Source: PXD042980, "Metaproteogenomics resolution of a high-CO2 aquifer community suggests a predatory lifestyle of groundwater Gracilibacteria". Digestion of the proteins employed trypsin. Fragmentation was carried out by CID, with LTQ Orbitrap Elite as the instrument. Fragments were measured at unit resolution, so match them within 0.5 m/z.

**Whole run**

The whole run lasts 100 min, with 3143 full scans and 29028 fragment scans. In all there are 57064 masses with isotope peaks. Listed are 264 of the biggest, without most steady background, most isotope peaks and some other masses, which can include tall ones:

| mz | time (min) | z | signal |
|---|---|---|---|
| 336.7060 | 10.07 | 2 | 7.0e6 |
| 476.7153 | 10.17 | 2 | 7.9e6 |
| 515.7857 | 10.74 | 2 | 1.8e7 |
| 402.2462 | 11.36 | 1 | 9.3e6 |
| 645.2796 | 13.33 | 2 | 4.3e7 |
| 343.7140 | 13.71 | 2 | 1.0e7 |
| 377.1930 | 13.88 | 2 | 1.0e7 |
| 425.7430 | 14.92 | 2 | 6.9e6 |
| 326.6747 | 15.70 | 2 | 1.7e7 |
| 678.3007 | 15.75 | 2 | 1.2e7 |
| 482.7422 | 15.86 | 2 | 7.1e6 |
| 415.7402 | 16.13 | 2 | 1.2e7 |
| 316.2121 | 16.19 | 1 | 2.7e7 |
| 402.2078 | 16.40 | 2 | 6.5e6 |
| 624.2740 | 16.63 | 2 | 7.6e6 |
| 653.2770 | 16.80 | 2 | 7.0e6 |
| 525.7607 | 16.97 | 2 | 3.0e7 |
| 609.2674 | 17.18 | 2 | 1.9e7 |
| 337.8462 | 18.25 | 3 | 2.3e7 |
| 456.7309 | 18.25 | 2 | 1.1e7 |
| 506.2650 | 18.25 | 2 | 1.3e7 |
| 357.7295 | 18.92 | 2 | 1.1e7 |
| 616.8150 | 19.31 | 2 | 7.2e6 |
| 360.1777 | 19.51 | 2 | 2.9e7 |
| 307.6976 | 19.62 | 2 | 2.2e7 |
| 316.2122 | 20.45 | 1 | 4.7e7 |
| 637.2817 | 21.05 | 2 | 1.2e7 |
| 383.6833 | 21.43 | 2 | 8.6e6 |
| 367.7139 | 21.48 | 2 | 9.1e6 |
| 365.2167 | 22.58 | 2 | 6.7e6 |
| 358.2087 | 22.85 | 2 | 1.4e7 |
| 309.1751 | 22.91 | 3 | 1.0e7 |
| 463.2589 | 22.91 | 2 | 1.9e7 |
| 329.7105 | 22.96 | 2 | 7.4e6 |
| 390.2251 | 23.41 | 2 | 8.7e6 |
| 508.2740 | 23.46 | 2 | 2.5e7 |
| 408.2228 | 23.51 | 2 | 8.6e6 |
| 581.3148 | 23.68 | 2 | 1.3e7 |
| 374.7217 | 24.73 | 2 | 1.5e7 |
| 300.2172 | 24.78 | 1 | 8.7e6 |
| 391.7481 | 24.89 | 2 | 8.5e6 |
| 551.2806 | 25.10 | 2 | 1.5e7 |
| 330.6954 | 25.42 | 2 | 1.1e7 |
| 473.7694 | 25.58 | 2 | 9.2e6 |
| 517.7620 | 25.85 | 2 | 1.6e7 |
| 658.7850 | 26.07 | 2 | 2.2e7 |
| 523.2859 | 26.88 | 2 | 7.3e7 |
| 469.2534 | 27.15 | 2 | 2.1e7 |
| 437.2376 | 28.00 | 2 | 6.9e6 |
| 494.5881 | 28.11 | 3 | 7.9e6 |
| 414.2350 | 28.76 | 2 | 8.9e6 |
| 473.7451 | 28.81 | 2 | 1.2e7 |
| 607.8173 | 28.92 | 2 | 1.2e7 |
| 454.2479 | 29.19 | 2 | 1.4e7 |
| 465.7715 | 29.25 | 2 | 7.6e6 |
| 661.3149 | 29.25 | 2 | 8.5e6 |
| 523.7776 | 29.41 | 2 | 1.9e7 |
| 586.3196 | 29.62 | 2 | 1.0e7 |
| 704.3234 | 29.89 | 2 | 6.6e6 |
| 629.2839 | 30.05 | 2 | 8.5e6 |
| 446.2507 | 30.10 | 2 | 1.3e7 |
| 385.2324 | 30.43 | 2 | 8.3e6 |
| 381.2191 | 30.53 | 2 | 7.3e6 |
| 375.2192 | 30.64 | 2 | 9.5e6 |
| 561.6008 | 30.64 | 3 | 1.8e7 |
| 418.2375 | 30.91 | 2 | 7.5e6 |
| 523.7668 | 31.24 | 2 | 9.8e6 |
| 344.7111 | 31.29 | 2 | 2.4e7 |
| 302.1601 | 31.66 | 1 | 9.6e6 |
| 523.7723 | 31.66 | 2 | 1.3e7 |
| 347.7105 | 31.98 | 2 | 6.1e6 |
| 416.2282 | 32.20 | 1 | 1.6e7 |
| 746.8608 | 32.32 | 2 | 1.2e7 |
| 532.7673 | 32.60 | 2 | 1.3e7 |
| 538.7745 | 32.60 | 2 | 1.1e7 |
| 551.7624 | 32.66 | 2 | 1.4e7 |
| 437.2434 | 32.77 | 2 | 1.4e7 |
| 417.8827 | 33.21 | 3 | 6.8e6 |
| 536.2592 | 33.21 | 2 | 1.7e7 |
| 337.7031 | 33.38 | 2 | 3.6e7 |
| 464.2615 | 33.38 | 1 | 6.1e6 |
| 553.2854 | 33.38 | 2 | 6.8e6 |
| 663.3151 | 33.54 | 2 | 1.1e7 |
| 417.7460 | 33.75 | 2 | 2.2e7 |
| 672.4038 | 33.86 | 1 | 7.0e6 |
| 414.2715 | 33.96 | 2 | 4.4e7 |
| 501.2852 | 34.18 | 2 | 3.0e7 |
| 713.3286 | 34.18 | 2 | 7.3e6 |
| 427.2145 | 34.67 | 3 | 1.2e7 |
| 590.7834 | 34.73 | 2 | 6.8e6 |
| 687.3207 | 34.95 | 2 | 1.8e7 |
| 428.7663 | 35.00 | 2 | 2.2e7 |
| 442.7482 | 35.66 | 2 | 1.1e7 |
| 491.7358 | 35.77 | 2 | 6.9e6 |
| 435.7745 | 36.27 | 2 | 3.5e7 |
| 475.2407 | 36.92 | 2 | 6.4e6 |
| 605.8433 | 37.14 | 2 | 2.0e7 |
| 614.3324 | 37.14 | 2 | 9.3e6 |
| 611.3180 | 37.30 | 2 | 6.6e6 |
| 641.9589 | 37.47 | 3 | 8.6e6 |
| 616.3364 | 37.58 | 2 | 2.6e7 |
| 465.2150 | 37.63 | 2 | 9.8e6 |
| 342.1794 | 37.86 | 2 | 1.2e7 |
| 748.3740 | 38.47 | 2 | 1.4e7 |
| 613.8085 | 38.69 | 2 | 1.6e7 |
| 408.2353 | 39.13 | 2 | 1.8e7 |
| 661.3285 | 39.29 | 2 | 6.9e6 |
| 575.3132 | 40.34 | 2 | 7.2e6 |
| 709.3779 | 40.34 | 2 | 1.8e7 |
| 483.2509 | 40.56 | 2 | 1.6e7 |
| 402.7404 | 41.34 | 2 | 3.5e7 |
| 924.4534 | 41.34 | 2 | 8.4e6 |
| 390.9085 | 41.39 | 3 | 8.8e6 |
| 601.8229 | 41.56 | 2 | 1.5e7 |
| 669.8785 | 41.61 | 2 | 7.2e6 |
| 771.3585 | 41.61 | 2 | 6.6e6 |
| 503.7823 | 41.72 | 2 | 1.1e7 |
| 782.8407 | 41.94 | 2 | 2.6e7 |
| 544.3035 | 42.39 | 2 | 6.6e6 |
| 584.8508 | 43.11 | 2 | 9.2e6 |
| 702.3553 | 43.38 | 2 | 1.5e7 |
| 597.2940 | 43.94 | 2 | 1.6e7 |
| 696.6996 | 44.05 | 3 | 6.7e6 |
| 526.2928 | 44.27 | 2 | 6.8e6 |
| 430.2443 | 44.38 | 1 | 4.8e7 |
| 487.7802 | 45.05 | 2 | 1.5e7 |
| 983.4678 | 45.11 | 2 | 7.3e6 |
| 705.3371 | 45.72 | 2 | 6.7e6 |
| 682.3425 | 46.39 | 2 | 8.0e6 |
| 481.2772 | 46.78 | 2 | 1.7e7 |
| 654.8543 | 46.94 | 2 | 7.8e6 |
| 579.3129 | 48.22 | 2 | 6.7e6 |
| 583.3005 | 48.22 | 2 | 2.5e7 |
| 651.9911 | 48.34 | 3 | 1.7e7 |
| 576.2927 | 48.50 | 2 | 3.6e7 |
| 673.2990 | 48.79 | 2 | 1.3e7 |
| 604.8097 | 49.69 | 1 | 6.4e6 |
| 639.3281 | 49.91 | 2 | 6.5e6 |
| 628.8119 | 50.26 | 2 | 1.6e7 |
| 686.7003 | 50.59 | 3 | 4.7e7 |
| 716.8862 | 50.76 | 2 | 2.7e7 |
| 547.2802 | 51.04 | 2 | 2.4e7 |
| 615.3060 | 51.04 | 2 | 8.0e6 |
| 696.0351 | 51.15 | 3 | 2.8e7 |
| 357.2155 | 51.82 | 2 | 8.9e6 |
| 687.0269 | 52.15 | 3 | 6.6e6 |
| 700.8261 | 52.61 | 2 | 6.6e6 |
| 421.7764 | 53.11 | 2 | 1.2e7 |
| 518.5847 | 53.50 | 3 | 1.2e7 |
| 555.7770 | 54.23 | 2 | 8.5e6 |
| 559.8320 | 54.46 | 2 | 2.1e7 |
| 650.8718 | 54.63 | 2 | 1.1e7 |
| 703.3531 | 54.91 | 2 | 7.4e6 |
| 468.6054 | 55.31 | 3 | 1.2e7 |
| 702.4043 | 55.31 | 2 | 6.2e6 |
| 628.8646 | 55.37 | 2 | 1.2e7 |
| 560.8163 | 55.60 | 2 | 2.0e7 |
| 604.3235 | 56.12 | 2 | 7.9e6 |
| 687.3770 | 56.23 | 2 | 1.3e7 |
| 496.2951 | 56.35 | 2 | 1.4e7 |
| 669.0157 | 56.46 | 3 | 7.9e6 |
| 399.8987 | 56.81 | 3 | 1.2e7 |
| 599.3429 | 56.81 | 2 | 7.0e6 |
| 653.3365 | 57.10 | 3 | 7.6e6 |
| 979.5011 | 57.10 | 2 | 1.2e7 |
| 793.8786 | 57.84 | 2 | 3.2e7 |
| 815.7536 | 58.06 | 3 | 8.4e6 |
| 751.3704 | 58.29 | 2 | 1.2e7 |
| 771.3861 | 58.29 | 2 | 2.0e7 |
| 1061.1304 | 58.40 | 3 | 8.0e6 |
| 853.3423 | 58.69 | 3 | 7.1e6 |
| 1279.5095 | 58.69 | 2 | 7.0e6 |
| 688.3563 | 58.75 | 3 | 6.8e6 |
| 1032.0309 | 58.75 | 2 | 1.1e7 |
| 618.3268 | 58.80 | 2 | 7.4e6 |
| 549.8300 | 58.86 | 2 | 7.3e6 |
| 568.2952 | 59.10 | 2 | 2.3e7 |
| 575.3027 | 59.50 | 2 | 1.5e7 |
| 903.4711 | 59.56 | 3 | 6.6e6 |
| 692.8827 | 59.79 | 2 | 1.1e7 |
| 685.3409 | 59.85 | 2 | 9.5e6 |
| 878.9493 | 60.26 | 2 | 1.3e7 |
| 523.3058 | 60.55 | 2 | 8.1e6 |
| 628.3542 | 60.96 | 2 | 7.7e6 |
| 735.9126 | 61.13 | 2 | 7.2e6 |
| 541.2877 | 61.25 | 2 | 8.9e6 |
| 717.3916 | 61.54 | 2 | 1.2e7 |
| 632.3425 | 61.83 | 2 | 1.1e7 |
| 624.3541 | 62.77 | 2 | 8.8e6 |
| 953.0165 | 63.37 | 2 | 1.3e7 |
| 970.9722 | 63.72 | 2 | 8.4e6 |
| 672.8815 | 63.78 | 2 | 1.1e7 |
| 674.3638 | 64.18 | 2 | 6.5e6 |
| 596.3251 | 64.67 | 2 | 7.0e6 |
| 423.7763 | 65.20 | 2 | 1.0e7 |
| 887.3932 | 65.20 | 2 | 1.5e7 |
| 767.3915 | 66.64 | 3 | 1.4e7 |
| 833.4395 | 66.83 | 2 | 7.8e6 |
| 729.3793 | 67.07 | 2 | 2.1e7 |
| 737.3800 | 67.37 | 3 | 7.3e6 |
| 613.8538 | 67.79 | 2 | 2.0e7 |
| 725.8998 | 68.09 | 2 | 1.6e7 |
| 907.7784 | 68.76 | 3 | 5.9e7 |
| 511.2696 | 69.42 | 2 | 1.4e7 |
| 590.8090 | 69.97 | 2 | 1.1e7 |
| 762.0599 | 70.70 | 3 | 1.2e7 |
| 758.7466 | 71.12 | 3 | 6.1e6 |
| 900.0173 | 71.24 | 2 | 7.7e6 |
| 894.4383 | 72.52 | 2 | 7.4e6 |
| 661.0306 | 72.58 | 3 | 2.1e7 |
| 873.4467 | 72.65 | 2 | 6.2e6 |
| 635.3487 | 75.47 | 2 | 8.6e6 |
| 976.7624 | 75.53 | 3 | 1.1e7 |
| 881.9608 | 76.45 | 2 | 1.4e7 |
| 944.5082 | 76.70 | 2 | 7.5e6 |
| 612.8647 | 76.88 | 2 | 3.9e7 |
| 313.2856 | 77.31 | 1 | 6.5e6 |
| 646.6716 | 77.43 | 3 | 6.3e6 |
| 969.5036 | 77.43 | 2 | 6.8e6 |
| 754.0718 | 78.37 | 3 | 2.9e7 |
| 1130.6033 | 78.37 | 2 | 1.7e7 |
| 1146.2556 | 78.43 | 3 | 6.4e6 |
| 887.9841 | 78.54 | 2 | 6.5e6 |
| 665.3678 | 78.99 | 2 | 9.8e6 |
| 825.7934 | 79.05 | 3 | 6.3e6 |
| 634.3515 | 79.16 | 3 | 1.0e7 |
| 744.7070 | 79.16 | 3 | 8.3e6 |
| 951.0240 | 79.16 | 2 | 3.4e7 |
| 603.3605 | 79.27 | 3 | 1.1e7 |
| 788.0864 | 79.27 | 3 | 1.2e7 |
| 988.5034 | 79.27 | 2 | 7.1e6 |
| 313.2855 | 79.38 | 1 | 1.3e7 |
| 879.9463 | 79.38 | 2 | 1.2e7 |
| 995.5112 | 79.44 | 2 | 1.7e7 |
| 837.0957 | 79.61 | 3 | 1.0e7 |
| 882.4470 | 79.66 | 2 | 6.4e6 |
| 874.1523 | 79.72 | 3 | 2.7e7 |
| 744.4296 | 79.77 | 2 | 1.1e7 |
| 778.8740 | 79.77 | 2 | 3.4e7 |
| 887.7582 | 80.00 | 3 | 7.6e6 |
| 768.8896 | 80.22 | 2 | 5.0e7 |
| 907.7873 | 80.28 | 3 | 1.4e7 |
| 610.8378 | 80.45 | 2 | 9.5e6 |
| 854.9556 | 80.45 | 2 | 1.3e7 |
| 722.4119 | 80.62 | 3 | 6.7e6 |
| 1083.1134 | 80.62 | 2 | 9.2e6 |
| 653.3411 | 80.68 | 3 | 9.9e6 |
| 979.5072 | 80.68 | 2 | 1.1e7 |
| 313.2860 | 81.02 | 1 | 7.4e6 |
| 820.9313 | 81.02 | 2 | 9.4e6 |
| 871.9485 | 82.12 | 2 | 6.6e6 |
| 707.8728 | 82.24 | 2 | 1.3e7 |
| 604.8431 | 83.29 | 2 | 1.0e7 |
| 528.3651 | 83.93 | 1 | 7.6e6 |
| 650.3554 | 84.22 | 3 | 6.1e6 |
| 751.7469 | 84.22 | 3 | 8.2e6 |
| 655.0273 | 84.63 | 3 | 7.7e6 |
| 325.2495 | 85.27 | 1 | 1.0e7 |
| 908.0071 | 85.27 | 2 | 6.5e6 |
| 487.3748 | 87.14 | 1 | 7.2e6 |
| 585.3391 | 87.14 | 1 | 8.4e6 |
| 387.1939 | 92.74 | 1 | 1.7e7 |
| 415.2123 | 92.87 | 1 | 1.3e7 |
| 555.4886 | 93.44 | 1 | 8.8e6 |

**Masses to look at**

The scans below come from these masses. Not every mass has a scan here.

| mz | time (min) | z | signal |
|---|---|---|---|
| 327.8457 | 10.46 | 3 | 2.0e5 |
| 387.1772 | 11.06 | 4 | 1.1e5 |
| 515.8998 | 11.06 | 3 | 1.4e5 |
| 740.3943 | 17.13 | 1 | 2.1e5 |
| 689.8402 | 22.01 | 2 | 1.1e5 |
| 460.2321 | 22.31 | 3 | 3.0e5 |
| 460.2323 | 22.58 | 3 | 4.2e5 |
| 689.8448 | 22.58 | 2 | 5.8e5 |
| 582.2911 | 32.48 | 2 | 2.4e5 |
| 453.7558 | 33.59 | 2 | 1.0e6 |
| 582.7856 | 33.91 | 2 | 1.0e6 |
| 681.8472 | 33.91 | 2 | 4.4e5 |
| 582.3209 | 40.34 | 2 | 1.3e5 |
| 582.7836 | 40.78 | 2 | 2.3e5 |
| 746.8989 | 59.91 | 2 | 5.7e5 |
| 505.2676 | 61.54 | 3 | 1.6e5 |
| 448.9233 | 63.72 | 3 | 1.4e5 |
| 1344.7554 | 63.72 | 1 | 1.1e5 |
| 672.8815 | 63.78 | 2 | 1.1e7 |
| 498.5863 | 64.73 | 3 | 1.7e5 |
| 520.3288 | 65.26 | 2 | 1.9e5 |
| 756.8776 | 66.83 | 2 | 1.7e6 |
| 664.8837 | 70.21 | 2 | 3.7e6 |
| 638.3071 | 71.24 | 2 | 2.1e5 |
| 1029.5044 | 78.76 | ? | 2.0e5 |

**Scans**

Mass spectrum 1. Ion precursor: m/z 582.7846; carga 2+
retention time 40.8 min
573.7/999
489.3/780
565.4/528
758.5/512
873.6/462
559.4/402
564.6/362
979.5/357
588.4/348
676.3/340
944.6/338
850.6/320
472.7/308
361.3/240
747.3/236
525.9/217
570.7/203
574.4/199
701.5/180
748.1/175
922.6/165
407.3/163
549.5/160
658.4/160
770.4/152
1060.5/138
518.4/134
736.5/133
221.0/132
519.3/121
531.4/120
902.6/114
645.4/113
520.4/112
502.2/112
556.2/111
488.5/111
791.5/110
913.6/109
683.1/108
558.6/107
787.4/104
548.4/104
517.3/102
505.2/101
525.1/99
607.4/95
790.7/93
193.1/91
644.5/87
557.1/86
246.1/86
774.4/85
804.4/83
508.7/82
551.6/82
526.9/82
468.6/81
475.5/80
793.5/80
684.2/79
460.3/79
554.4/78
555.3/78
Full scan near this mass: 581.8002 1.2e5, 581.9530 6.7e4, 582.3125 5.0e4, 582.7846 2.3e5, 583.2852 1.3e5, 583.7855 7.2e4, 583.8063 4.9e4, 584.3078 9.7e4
Best hit: GYAN(deam)GLVNEAR
Match probability: 0.99
Ions assigned:
- p-H2O^2+, 573.7
- y4, 489.3
- y7, 758.5
- y8, 873.6
- b6-H2O, 559.4
- y5, 588.4
- b7, 676.3
- y9, 944.6
- y9^2+, 472.7
- y6, 701.5
- b4, 407.3
- b7-H2O, 658.4
- b2, 221.0
- a2, 193.1
- y2, 246.1
- y10^2+, 554.4

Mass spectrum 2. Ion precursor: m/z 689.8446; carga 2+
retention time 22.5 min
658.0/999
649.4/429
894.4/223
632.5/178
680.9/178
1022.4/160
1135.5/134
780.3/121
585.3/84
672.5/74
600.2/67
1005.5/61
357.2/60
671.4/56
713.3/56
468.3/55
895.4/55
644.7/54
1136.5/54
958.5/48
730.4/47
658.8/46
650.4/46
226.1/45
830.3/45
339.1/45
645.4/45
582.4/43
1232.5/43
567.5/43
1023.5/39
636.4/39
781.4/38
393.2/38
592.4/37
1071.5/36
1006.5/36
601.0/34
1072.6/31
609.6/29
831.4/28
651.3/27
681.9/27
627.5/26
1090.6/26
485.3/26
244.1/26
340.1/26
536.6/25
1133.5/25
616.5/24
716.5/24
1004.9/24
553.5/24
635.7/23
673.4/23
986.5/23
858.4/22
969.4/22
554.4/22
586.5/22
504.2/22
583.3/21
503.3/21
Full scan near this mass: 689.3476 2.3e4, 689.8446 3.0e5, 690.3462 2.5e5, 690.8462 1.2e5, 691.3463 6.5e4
Best hit: DKLQNMGAQM(ox)VK
Match probability: 0.99
Ions assigned:
- y6, 649.4
- y8, 894.4
- y11^2+, 632.5
- p-H2O^2+, 680.9
- y9, 1022.4
- y10, 1135.5
- y7, 780.3
- y9-NH3, 1005.5
- b3, 357.2
- b6-NH3, 713.3
- b4-NH3, 468.3
- y8 isotope, 895.4
- y10 isotope, 1136.5
- a9, 958.5
- b6, 730.4
- y6 isotope, 650.4
- b2-H2O, 226.1
- b3-H2O, 339.1
- b5-NH3, 582.4
- b11, 1232.5
- y9 isotope, 1023.5
- y7 isotope, 781.4
- y3, 393.2
- y5, 592.4
- y9-NH3 isotope, 1006.5
- b4, 485.3
- b2, 244.1
- b10, 1133.5
- b9, 986.5
- b8, 858.4
- b9-NH3, 969.4
- y4-NH3, 504.2
- b5-NH3 isotope, 583.3
- y4-H2O, 503.3

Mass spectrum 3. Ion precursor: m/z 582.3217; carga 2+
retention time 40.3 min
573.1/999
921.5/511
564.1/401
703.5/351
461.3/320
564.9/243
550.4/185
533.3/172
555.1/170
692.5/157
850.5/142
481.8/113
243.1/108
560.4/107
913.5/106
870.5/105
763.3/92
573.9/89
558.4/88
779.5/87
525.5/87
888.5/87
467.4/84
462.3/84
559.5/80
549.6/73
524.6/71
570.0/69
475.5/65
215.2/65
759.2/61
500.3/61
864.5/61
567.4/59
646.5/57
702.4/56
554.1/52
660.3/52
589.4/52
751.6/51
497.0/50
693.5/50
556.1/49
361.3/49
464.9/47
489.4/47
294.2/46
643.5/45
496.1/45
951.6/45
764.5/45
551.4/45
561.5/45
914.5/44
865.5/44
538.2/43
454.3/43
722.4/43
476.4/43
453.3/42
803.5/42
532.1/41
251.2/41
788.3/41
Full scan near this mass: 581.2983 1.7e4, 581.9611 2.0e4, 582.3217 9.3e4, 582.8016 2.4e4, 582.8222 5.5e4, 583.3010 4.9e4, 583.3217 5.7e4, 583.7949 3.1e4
Best hit: LEAM(ox)GIATTIK
Match probability: 0.95
Ions assigned:
- p-H2O^2+, 573.1
- y9, 921.5
- y7, 703.5
- b4, 461.3
- y5, 533.3
- y8, 850.5
- b2, 243.1
- y4, 462.3
- a2, 215.2
- b5-H2O, 500.3
- y6, 646.5
- b7, 702.4
- y3, 361.3
- b8, 803.5

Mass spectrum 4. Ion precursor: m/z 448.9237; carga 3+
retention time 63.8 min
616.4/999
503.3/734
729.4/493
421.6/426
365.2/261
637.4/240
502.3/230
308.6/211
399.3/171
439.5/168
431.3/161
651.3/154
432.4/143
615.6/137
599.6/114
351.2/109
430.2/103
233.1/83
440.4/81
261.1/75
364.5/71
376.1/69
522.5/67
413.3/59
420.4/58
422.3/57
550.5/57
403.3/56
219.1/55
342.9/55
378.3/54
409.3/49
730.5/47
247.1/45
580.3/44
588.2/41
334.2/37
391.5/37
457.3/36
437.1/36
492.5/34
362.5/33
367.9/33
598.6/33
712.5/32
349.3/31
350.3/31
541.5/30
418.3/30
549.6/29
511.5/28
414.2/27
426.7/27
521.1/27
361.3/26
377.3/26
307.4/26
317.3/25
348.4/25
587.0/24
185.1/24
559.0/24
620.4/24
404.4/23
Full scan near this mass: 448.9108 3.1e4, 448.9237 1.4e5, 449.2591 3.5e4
Best hit: M(ox)VVGVNILADAVK
Match probability: 0.99
Ions assigned:
- y6, 616.4
- y5, 503.3
- y7 or b7, 729.4
- b8^2+, 421.6
- b7^2+ or y7^2+, 365.2
- b5, 502.3
- b6^2+ or y6^2+, 308.6
- y12^2+, 599.6
- b4, 403.3
- a2, 219.1
- b2, 247.1
- y3, 317.3

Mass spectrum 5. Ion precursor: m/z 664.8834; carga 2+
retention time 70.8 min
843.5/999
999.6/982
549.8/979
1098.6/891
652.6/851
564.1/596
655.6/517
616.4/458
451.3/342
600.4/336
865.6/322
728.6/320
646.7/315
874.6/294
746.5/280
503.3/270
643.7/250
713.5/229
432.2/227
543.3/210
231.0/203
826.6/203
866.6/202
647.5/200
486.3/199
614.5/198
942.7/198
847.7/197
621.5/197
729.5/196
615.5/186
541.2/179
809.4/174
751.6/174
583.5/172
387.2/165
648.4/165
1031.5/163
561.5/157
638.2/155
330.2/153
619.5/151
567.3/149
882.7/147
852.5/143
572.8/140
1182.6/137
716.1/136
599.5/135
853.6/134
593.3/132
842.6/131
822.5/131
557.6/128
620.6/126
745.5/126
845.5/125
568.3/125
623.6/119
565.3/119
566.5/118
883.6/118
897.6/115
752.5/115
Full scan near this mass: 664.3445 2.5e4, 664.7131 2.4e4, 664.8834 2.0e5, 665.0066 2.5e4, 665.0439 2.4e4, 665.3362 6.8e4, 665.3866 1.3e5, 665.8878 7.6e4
Compared with scan 4, this peptide measures about 16.00 Da lighter. Recurring here: scan 4's y5 and y6. Moved by the same mass: scan 4's b2 to 231.0, b4 to 387.2, b5 to 486.3.
Best hit: MVVGVNILADAVK
Match probability: 0.99
Ions assigned:
- y8, 843.5
- y10, 999.6
- y11^2+, 549.8
- y11, 1098.6
- p-H2O^2+, 655.6
- y6, 616.4
- b6, 600.4
- y5, 503.3
- b7, 713.5
- y4, 432.2
- b2, 231.0
- b5, 486.3
- y9, 942.7
- b8-NH3, 809.4
- b4, 387.2
- b3, 330.2
- b12, 1182.6
- b9, 897.6

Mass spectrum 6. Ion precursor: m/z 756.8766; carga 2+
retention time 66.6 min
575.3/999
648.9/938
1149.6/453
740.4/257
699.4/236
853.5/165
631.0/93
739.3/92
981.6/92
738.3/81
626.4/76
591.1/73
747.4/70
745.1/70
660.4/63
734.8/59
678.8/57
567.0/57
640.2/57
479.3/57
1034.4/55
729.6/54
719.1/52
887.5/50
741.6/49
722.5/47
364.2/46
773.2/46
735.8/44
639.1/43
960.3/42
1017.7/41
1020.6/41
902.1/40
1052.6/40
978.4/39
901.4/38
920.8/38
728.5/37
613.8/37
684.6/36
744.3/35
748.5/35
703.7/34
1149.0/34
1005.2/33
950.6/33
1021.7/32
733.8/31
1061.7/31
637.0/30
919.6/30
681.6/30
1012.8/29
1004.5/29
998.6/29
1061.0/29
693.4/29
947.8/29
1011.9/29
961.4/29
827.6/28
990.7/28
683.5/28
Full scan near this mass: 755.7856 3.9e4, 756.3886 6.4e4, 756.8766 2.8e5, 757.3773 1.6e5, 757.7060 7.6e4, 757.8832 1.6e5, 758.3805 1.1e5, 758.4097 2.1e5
Best hit: SEFPAQINFNFAK
Match probability: 0.99
Ions assigned:
- y10^2+, 575.3
- y11^2+, 648.9
- y10, 1149.6
- y6, 740.4
- y7, 853.5
- y8, 981.6
- y5, 626.4
- b6, 660.4
- y4, 479.3
- b8, 887.5
- y6 isotope, 741.6
- b3, 364.2
- y9, 1052.6

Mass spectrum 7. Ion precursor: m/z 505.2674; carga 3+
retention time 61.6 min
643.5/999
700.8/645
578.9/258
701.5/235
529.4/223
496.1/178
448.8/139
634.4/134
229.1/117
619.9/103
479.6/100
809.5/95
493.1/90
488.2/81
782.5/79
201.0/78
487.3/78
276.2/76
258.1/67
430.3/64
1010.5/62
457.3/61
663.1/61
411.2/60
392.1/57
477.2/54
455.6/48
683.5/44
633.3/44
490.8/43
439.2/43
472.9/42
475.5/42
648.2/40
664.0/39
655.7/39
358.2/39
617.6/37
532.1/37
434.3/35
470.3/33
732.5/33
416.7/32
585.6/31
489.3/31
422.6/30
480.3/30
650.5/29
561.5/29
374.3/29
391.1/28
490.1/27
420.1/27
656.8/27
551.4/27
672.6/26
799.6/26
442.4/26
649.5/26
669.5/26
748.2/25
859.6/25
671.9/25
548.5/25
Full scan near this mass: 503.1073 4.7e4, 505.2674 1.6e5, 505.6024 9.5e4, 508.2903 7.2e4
Best hit: IDEVVVFHALDEK
Match probability: 0.99
Ions assigned:
- y11^2+, 643.5
- y12^2+, 700.8
- y10^2+, 578.9
- y9^2+, 529.4
- y11-H2O^2+, 634.4
- b2, 229.1
- b11^2+, 619.9
- y8^2+, 479.6
- y2, 276.2
- y7^2+, 430.3
- b9, 1010.5
- b4, 457.3
- b4-H2O, 439.2
- b3, 358.2
- b8^2+, 470.3
- y3, 391.1

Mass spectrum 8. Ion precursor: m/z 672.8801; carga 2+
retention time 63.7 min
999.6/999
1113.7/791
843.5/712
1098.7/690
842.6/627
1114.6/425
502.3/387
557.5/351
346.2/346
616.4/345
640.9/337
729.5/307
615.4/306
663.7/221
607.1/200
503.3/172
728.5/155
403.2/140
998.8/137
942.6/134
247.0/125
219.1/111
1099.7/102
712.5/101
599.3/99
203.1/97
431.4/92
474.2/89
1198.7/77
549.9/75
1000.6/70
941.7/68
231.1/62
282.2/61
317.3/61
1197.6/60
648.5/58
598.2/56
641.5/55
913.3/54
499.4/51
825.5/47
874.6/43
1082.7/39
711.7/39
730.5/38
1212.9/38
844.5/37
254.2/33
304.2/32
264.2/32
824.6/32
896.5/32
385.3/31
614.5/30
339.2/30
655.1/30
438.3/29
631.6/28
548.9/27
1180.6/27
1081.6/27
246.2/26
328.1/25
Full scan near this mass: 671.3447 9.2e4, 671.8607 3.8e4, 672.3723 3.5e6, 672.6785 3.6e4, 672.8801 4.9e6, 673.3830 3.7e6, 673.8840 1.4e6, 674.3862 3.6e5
The same neutral mass as scan 4, at another charge and at about the same time. The peaks in common include that scan's b2, b4, b5, y3, y5 and y6.
Best hit: M(ox)VVGVNILADAVK
Match probability: 0.99
Ions assigned:
- y10, 999.6
- y8, 843.5
- y11, 1098.7
- b8, 842.6
- b5, 502.3
- b3, 346.2
- y6, 616.4
- y7, 729.5
- p-H2O^2+, 663.7
- y5, 503.3
- b4, 403.2
- y9, 942.6
- b2, 247.0
- a2, 219.1
- y7-NH3 or b7-NH3, 712.5
- b6-NH3 or y6-NH3, 599.3
- a5, 474.2
- b12, 1198.7
- y11^2+, 549.9
- y3, 317.3
- b11-NH3, 1082.7
- y7 isotope, 730.5
- y8 isotope, 844.5
- b8-H2O, 824.6
- b9-NH3, 896.5
- b4-H2O, 385.3
- y2, 246.2
- b3-H2O, 328.1

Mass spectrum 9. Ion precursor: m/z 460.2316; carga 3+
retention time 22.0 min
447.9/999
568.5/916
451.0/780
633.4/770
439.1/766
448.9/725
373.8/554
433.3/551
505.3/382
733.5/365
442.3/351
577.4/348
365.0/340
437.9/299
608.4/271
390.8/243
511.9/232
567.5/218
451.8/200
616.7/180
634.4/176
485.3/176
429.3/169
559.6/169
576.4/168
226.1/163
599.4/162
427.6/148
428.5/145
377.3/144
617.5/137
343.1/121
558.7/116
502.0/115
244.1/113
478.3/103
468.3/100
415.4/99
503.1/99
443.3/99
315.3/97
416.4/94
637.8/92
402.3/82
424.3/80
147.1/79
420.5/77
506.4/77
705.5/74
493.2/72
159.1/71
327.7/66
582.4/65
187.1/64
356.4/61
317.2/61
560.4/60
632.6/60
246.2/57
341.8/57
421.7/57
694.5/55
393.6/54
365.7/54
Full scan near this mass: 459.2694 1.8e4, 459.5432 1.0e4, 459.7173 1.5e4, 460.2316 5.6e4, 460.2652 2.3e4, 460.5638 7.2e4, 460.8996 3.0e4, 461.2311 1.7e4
Same neutral mass as scan 2, at another charge. A modification may sit on another residue here, which would move the fragments between the two sites. The peaks in common include scan 2's b2, b4 and y11^2+.
Best hit: DKLQNM(ox)GAQMVK
Match probability: 0.99
Ions assigned:
- y8^2+, 447.9
- y10^2+, 568.5
- y6, 633.4
- b6^2+, 373.8
- y4, 505.3
- b8^2+, 437.9
- y7^2+, 390.8
- y9^2+, 511.9
- b10^2+, 567.5
- y6 isotope, 634.4
- b4, 485.3
- y5, 576.4
- b2-H2O, 226.1
- b5, 599.4
- y3, 377.3
- b9^2+, 502.0
- b2, 244.1
- b4-NH3, 468.3
- b7^2+, 402.3
- y1, 147.1
- y4 isotope, 506.4
- b5-NH3, 582.4
- y6^2+, 317.2
- y11^2+, 632.6
- y2, 246.2

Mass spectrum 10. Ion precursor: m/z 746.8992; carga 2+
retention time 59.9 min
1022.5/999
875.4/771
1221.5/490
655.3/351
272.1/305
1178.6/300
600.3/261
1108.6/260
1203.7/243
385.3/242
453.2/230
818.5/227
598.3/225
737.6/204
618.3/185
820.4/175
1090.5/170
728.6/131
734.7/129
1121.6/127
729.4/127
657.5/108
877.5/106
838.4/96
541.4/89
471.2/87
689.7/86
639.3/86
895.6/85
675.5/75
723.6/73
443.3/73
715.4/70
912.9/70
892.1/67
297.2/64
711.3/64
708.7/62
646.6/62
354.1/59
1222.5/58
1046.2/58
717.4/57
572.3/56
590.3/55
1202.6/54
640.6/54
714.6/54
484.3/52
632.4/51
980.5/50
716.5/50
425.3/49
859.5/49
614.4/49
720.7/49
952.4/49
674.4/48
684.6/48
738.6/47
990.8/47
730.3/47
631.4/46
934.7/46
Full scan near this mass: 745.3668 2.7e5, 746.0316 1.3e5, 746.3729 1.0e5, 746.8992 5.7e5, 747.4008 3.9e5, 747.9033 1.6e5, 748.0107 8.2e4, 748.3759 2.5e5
Best hit: GGTVGVFGYGGGVIPR
Match probability: 0.99
Ions assigned:
- y10, 1022.5
- y9, 875.4
- b14, 1221.5
- y7, 655.3
- y2, 272.1
- y12, 1178.6
- b7-H2O, 600.3
- b13, 1108.6
- b14-H2O, 1203.7
- y3, 385.3
- b6-H2O, 453.2
- y8, 818.5
- y6, 598.3
- b7, 618.3
- b9-H2O, 820.4
- b13-H2O, 1090.5
- y11, 1121.6
- b9, 838.4
- y5, 541.4
- b6, 471.2
- y14^2+, 689.7
- y13^2+, 639.3
- a6, 443.3
- b4-H2O, 297.2
- b5-H2O, 354.1
- b14 isotope, 1222.5
- a7, 590.3
- y4, 484.3
- b11, 952.4

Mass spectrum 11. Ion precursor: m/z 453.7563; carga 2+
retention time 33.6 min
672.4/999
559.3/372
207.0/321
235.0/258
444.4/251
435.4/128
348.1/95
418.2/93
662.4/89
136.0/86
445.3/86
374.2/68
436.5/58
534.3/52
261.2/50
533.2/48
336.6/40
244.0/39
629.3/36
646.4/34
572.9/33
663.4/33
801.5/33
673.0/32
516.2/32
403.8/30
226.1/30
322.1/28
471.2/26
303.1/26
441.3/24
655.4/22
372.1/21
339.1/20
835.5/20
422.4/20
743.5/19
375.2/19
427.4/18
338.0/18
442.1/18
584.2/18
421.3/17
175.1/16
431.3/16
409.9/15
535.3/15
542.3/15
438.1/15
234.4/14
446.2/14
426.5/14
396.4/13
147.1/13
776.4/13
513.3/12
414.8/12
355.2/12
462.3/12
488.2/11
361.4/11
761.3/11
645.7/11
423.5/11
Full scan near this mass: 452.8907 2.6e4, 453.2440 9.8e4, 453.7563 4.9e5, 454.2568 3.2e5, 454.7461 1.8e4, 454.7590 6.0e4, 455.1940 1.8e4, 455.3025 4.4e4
Best hit: AYLNALNK
Match probability: 0.99
Ions assigned:
- y6, 672.4
- y5, 559.3
- a2, 207.0
- b2, 235.0
- b3, 348.1
- y7^2+, 418.2
- imm Y, 136.0
- y3, 374.2
- y2, 261.2
- b5, 533.2
- y6^2+, 336.6
- y2-NH3, 244.0
- b6-NH3, 629.3
- b6, 646.4
- b5-NH3, 516.2
- y6-NH3, 655.4
- y7, 835.5
- y3 isotope, 375.2

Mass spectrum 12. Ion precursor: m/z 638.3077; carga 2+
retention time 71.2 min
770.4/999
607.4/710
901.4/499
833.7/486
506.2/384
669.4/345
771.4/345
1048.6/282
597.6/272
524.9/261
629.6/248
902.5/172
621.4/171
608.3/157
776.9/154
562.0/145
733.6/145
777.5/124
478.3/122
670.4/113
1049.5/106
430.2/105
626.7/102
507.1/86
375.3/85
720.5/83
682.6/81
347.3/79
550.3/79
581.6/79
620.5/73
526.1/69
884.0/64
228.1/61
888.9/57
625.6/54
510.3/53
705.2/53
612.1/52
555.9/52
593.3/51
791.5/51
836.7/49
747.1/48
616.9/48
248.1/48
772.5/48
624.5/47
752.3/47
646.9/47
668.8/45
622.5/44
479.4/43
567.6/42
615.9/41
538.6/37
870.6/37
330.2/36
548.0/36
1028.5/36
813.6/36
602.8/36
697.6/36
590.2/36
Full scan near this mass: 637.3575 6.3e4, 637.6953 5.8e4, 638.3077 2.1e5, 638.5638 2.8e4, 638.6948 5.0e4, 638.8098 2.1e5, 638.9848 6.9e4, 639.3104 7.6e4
Best hit: GGIFMYPFDTK
Match probability: 0.99
Ions assigned:
- y6, 770.4
- y5, 607.4
- y7, 901.4
- b5, 506.2
- b6, 669.4
- y6 isotope, 771.4
- y8, 1048.6
- y8^2+, 524.9
- p-H2O^2+, 629.6
- y7 isotope, 902.5
- y5 isotope, 608.3
- a5, 478.3
- b6 isotope, 670.4
- y8 isotope, 1049.5
- b5 isotope, 507.1
- b4, 375.3
- a4, 347.3
- b3, 228.1
- y4, 510.3
- y2, 248.1
- y6-H2O, 752.3
- b9, 1028.5

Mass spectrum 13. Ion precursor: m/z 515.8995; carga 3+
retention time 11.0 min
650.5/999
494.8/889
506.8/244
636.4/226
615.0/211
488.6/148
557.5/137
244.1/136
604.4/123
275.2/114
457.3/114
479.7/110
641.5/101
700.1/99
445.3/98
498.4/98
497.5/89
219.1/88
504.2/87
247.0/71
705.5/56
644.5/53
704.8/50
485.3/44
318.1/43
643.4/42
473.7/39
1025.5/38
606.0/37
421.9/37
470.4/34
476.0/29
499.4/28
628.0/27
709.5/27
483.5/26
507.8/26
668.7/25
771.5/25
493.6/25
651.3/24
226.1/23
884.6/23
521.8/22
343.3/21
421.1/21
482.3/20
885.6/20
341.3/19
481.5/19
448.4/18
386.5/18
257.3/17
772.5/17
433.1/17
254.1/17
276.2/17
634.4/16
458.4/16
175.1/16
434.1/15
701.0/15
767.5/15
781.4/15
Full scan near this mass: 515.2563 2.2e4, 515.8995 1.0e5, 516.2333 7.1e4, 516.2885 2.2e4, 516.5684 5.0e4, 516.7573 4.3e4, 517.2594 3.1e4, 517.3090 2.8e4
Best hit: M(ox)VADAEAHADEDKK
Match probability: 0.99
Ions assigned:
- y12^2+, 650.5
- b12^2+, 636.4
- y11^2+, 615.0
- y10^2+, 557.5
- y2, 275.2
- y8^2+, 457.3
- y13^2+ or b13^2+, 700.1
- a2, 219.1
- b5, 504.2
- b2, 247.0
- y6, 705.5
- b3, 318.1
- y7^2+, 421.9
- y9^2+, 521.8
- b8^2+, 421.1
- b4, 433.1

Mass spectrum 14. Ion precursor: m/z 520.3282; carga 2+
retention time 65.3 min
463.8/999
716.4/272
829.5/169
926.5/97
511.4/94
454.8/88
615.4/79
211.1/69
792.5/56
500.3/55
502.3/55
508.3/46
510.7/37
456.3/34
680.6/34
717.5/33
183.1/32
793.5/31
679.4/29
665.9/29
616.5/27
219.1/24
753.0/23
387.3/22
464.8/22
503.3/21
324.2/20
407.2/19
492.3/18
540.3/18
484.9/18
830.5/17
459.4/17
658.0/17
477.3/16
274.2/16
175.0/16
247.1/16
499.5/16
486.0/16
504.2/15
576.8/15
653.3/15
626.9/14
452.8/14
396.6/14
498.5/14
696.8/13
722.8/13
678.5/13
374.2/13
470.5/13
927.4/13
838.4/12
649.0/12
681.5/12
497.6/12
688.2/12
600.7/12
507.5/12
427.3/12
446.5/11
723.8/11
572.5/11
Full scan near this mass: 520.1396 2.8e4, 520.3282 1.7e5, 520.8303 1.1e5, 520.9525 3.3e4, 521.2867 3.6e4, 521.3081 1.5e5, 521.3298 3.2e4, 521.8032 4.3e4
Best hit: IPITDILVR
Match probability: 0.98
Ions assigned:
- y8^2+, 463.8
- y6, 716.4
- y7, 829.5
- y8, 926.5
- p-H2O^2+, 511.4
- y8-H2O^2+, 454.8
- y5, 615.4
- b2, 211.1
- y4, 500.3
- y6 isotope, 717.5
- a2, 183.1
- y5 isotope, 616.5
- y3, 387.3
- b3, 324.2
- y7 isotope, 830.5
- y8 isotope, 927.4

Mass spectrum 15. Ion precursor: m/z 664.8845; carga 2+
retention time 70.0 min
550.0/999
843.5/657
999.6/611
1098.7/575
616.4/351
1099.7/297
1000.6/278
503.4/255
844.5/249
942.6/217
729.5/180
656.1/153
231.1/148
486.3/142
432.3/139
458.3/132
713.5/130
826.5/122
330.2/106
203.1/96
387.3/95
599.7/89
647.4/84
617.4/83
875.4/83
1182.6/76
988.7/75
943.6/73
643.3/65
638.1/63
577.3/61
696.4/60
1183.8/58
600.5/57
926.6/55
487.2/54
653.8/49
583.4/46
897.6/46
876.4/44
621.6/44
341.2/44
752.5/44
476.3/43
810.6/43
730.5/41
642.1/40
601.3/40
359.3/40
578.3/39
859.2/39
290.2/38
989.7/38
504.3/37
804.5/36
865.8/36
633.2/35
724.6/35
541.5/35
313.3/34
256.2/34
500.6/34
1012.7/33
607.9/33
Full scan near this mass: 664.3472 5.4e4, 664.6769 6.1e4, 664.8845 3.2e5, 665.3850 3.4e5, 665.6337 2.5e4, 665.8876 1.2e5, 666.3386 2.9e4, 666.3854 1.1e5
Same precursor as scan 5. Shared peaks include that scan's y4, y5, y6, y8, y9, y10, y11 and y11^2+.
Best hit: MVVGVNILADAVK
Match probability: 0.99
Ions assigned:
- y11^2+, 550.0
- y8, 843.5
- y10, 999.6
- y11, 1098.7
- y6, 616.4
- y11 isotope, 1099.7
- y10 isotope, 1000.6
- y5, 503.4
- y8 isotope, 844.5
- y9, 942.6
- y7, 729.5
- p-H2O^2+, 656.1
- b2, 231.1
- b5 or y5-NH3, 486.3
- y4, 432.3
- a5, 458.3
- b7, 713.5
- b8, 826.5
- b3, 330.2
- a2, 203.1
- b4, 387.3
- y12^2+, 599.7
- y6 isotope, 617.4
- b12, 1182.6
- y9 isotope, 943.6
- b7-NH3, 696.4
- b12 isotope, 1183.8
- b6-NH3, 583.4
- b9, 897.6
- y7 isotope, 730.5
- a4, 359.3
- y5 isotope, 504.3
- b10, 1012.7

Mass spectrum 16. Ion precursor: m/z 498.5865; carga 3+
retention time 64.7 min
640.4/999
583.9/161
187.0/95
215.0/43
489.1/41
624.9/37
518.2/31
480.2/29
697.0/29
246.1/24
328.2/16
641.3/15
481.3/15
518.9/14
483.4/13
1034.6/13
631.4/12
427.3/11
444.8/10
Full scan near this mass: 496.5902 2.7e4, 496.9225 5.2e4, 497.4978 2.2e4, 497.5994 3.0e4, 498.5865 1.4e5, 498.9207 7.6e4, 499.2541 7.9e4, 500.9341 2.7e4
Best hit: TLLMFDQFHDVK
Match probability: 0.99
Ions assigned:
- y10^2+, 640.4
- y9^2+, 583.9
- a2, 187.0
- b2, 215.0
- b10^2+, 624.9
- y8^2+, 518.2
- y4-H2O, 480.2
- y11^2+, 697.0
- y2, 246.1
- b3, 328.2

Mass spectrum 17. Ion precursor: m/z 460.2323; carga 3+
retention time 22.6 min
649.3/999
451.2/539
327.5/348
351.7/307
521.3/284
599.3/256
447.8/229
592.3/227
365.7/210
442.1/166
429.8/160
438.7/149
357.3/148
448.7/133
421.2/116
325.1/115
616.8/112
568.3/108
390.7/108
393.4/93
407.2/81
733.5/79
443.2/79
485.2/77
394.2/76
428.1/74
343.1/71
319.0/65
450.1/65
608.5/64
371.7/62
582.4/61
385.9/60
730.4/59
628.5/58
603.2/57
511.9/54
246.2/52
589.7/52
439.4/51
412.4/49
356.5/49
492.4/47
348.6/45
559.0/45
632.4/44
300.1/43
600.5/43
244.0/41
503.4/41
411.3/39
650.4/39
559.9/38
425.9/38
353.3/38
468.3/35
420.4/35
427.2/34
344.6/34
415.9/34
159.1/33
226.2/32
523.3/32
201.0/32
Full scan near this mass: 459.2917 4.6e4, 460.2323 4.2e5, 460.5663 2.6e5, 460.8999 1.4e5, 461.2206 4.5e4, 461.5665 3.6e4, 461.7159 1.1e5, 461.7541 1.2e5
Same neutral mass as scan 2, in a different charge state and at about the same time. Shared peaks include scan 2's b2, b3, b4, b6, y3, y5 and y6.
Best hit: DKLQNMGAQM(ox)VK
Match probability: 0.99
Ions assigned:
- y6, 649.3
- y4, 521.3
- b5, 599.3
- y8^2+, 447.8
- y5, 592.3
- b6^2+, 365.7
- b8^2+, 429.8
- b3, 357.3
- y6^2+, 325.1
- b11^2+, 616.8
- y10^2+, 568.3
- y7^2+, 390.7
- y3, 393.4
- b4, 485.2
- b6, 730.4
- y2, 246.2
- b5 isotope, 600.5
- b2, 244.0
- y6 isotope, 650.4
- b4-NH3, 468.3

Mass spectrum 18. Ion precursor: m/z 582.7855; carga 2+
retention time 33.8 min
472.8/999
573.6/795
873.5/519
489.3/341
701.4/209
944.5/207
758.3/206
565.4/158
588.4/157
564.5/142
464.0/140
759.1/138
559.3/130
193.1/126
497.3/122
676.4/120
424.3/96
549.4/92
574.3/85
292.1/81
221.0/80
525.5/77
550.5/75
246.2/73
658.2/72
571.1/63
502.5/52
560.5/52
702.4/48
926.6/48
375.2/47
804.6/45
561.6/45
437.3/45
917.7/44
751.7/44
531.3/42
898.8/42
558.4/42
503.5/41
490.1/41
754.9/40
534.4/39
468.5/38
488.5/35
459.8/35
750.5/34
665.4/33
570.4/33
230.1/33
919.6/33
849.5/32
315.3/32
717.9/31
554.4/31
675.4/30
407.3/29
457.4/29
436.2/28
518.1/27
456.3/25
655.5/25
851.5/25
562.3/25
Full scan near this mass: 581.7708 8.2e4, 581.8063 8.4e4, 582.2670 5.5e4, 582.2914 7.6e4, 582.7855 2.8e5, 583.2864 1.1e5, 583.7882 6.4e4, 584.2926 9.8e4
Same precursor as scan 1, but 7 min earlier. The peaks in common include that scan's y2, y4, y5, y6, y7, y8, y9 and y9^2+.
Best hit: GYAN(deam)GLVNEAR
Match probability: 0.99
Ions assigned:
- y9^2+, 472.8
- p-H2O^2+, 573.6
- y8, 873.5
- y4, 489.3
- y6, 701.4
- y9, 944.5
- y7, 758.3
- y5, 588.4
- b6-H2O, 559.3
- a2, 193.1
- b7, 676.4
- b3, 292.1
- b2, 221.0
- y2, 246.2
- b6-H2O isotope, 560.5
- y6 isotope, 702.4
- y3, 375.2
- y4 isotope, 490.1
- y5-H2O, 570.4
- b4, 407.3
- a5, 436.2

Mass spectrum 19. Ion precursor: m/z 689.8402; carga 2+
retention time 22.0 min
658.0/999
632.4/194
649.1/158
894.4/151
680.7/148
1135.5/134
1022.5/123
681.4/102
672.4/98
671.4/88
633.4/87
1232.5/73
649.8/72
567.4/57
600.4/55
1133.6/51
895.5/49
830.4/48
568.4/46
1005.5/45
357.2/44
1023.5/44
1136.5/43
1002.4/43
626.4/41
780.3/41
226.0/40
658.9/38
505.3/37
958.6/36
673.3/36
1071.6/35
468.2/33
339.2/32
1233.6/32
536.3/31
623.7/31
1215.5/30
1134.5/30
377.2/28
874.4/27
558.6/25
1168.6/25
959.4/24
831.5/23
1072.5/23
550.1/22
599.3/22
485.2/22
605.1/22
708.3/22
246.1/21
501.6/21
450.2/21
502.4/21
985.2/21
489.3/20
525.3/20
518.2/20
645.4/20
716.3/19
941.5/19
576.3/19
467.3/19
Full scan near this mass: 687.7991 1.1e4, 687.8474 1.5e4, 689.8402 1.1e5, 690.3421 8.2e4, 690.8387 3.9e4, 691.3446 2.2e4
Same neutral mass as scan 9, in a different charge state and at about the same time. Recurring here: that scan's b4, b5, y2, y3, y4, y5, y6 and y11^2+.
Best hit: DKLQNM(ox)GAQMVK
Match probability: 0.90
Ions assigned:
- y11^2+, 632.4
- y8, 894.4
- p-H2O^2+, 680.7
- y10, 1135.5
- y9, 1022.5
- y6, 633.4
- b11, 1232.5
- b10, 1133.6
- y8 isotope, 895.5
- y9-NH3, 1005.5
- b3, 357.2
- y9 isotope, 1023.5
- y10 isotope, 1136.5
- b9, 1002.4
- y7, 780.3
- y4, 505.3
- b4-NH3, 468.2
- b3-H2O, 339.2
- b11 isotope, 1233.6
- b11-NH3, 1215.5
- b10 isotope, 1134.5
- y3, 377.2
- b8, 874.4
- b5, 599.3
- b4, 485.2
- y2, 246.1
- y5, 576.3
- b4-H2O, 467.3

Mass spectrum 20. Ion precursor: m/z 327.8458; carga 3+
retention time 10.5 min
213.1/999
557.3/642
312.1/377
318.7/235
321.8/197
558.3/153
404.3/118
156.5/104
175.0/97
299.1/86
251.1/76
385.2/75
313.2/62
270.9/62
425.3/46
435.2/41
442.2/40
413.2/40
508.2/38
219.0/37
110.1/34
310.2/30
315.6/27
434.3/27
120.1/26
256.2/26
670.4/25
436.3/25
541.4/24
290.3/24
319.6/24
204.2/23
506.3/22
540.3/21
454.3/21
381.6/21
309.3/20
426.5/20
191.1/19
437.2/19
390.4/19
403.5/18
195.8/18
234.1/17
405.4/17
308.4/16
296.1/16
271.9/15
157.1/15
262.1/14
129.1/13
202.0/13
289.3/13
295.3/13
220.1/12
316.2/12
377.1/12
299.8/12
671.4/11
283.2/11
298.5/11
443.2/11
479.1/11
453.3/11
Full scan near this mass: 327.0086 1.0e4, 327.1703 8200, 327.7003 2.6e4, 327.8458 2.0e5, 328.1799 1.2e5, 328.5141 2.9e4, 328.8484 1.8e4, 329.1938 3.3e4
Best hit: RVEGDLHR
Match probability: 0.50
Other possibilities: RVEGDIHR (0.50)
Ions assigned, assuming the first:
- b5, 557.3
- y2, 312.1
- p-H2O^3+, 321.8
- b5 isotope, 558.3
- b7^2+ or y7-H2O^2+, 404.3
- y2^2+, 156.5
- y1, 175.0
- y5^2+, 299.1
- b3, 385.2
- y3, 425.3
- b4, 442.2
- y7^2+, 413.2
- imm H, 110.1
- b2, 256.2
- b6, 670.4
- y4, 540.3
- b6 isotope, 671.4
- b4 isotope, 443.2

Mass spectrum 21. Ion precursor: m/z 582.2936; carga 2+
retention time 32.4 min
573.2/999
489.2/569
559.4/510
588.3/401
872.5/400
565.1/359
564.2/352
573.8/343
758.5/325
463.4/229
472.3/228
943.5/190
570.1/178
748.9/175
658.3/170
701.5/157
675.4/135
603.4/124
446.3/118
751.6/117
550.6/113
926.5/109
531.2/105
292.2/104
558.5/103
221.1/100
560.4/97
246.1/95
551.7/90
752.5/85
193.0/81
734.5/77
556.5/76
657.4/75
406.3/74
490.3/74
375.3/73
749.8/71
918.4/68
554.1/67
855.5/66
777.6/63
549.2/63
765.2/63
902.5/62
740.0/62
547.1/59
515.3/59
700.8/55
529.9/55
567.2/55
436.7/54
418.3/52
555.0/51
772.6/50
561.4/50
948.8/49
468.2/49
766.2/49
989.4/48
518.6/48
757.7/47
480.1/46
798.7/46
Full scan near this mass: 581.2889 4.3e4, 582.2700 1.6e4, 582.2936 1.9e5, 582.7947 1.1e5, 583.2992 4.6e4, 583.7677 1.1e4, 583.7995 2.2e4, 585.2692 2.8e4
Compared with scan 1, the neutral mass is about 0.98 Da lighter. Recurring here: that scan's b2, y2, y4, y5, y6 and y7.
Best hit: GYANGLVNEAR
Match probability: 0.99
Ions assigned:
- p-H2O^2+, 573.2
- y4, 489.2
- y5, 588.3
- y8, 872.5
- y7, 758.5
- b5 or y9-H2O^2+, 463.4
- y9^2+ or y4-NH3, 472.3
- y9, 943.5
- b7-NH3, 658.3
- y6, 701.5
- b7, 675.4
- b5-NH3, 446.3
- y9-NH3, 926.5
- b3, 292.2
- b2, 221.1
- y2, 246.1
- a2, 193.0
- b7-H2O, 657.4
- b4, 406.3
- y4 isotope, 490.3
- y3, 375.3
- b9, 918.4
- y8-NH3, 855.5
- b10, 989.4

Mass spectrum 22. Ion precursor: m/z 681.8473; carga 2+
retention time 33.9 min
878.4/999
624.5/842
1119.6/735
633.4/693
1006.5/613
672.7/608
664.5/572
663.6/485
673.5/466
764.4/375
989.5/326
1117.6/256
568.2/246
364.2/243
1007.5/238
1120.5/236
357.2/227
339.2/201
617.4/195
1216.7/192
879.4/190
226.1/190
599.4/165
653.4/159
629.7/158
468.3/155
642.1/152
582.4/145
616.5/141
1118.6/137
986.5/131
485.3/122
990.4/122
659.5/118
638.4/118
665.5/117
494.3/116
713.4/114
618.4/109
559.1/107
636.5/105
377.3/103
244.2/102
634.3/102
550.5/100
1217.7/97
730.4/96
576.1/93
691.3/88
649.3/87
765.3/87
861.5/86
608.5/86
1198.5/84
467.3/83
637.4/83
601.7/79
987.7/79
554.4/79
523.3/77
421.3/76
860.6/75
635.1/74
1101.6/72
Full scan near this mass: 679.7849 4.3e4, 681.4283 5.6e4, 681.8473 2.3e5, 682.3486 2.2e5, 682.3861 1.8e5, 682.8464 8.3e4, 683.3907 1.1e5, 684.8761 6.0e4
Against scan 19, this peptide measures about 15.99 Da lighter. The peaks in common include that scan's b3, b4, b5, y3 and y6. Moved by the same mass: that scan's b9 to 986.5, b10 to 1117.6, b11 to 1216.7, y7 to 764.4, y8 to 878.4.
Best hit: DKLQNMGAQMVK
Match probability: 0.99
Ions assigned:
- y8, 878.4
- y11^2+, 624.5
- y10, 1119.6
- y6, 633.4
- y9, 1006.5
- p-H2O^2+, 672.7
- y7, 764.4
- y9-NH3, 989.5
- b10, 1117.6
- y9 isotope, 1007.5
- y10 isotope, 1120.5
- b3, 357.2
- b3-H2O, 339.2
- b11, 1216.7
- y8 isotope, 879.4
- b2-H2O, 226.1
- b5, 599.4
- b4-NH3, 468.3
- b5-NH3, 582.4
- b10 isotope, 1118.6
- b9, 986.5
- b4, 485.3
- y9-NH3 isotope, 990.4
- b6-NH3, 713.4
- y3, 377.3
- b2, 244.2
- y6 isotope, 634.3
- b11 isotope, 1217.7
- b6, 730.4
- y7 isotope, 765.3
- b11-H2O, 1198.5
- b4-H2O, 467.3
- b9 isotope, 987.7
- y8-H2O, 860.6
- y10-H2O, 1101.6

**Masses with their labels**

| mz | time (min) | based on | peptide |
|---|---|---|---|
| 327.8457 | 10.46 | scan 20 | RVEGDLHR (I or L uncertain) |
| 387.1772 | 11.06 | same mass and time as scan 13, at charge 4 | M(ox)VADAEAHADEDKK |
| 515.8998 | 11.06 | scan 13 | M(ox)VADAEAHADEDKK |
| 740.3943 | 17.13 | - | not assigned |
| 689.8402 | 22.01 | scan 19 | DKLQNM(ox)GAQMVK |
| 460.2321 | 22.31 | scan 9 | DKLQNM(ox)GAQMVK |
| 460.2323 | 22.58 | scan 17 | DKLQNMGAQM(ox)VK |
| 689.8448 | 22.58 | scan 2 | DKLQNMGAQM(ox)VK |
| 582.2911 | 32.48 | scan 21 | GYANGLVNEAR |
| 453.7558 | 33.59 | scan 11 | AYLNALNK |
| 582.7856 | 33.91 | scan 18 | GYAN(deam)GLVNEAR |
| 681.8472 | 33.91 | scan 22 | DKLQNMGAQMVK |
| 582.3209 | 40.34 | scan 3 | LEAM(ox)GIATTIK |
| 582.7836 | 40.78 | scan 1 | GYAN(deam)GLVNEAR |
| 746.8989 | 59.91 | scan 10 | GGTVGVFGYGGGVIPR |
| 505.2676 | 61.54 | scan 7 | IDEVVVFHALDEK |
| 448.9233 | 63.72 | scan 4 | M(ox)VVGVNILADAVK |
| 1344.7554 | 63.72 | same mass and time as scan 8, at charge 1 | M(ox)VVGVNILADAVK |
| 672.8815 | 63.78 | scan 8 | M(ox)VVGVNILADAVK |
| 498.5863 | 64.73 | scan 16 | TLLMFDQFHDVK |
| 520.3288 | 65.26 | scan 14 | IPITDILVR |
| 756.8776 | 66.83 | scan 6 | SEFPAQINFNFAK |
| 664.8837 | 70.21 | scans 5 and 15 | MVVGVNILADAVK |
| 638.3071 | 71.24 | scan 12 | GGIFMYPFDTK |
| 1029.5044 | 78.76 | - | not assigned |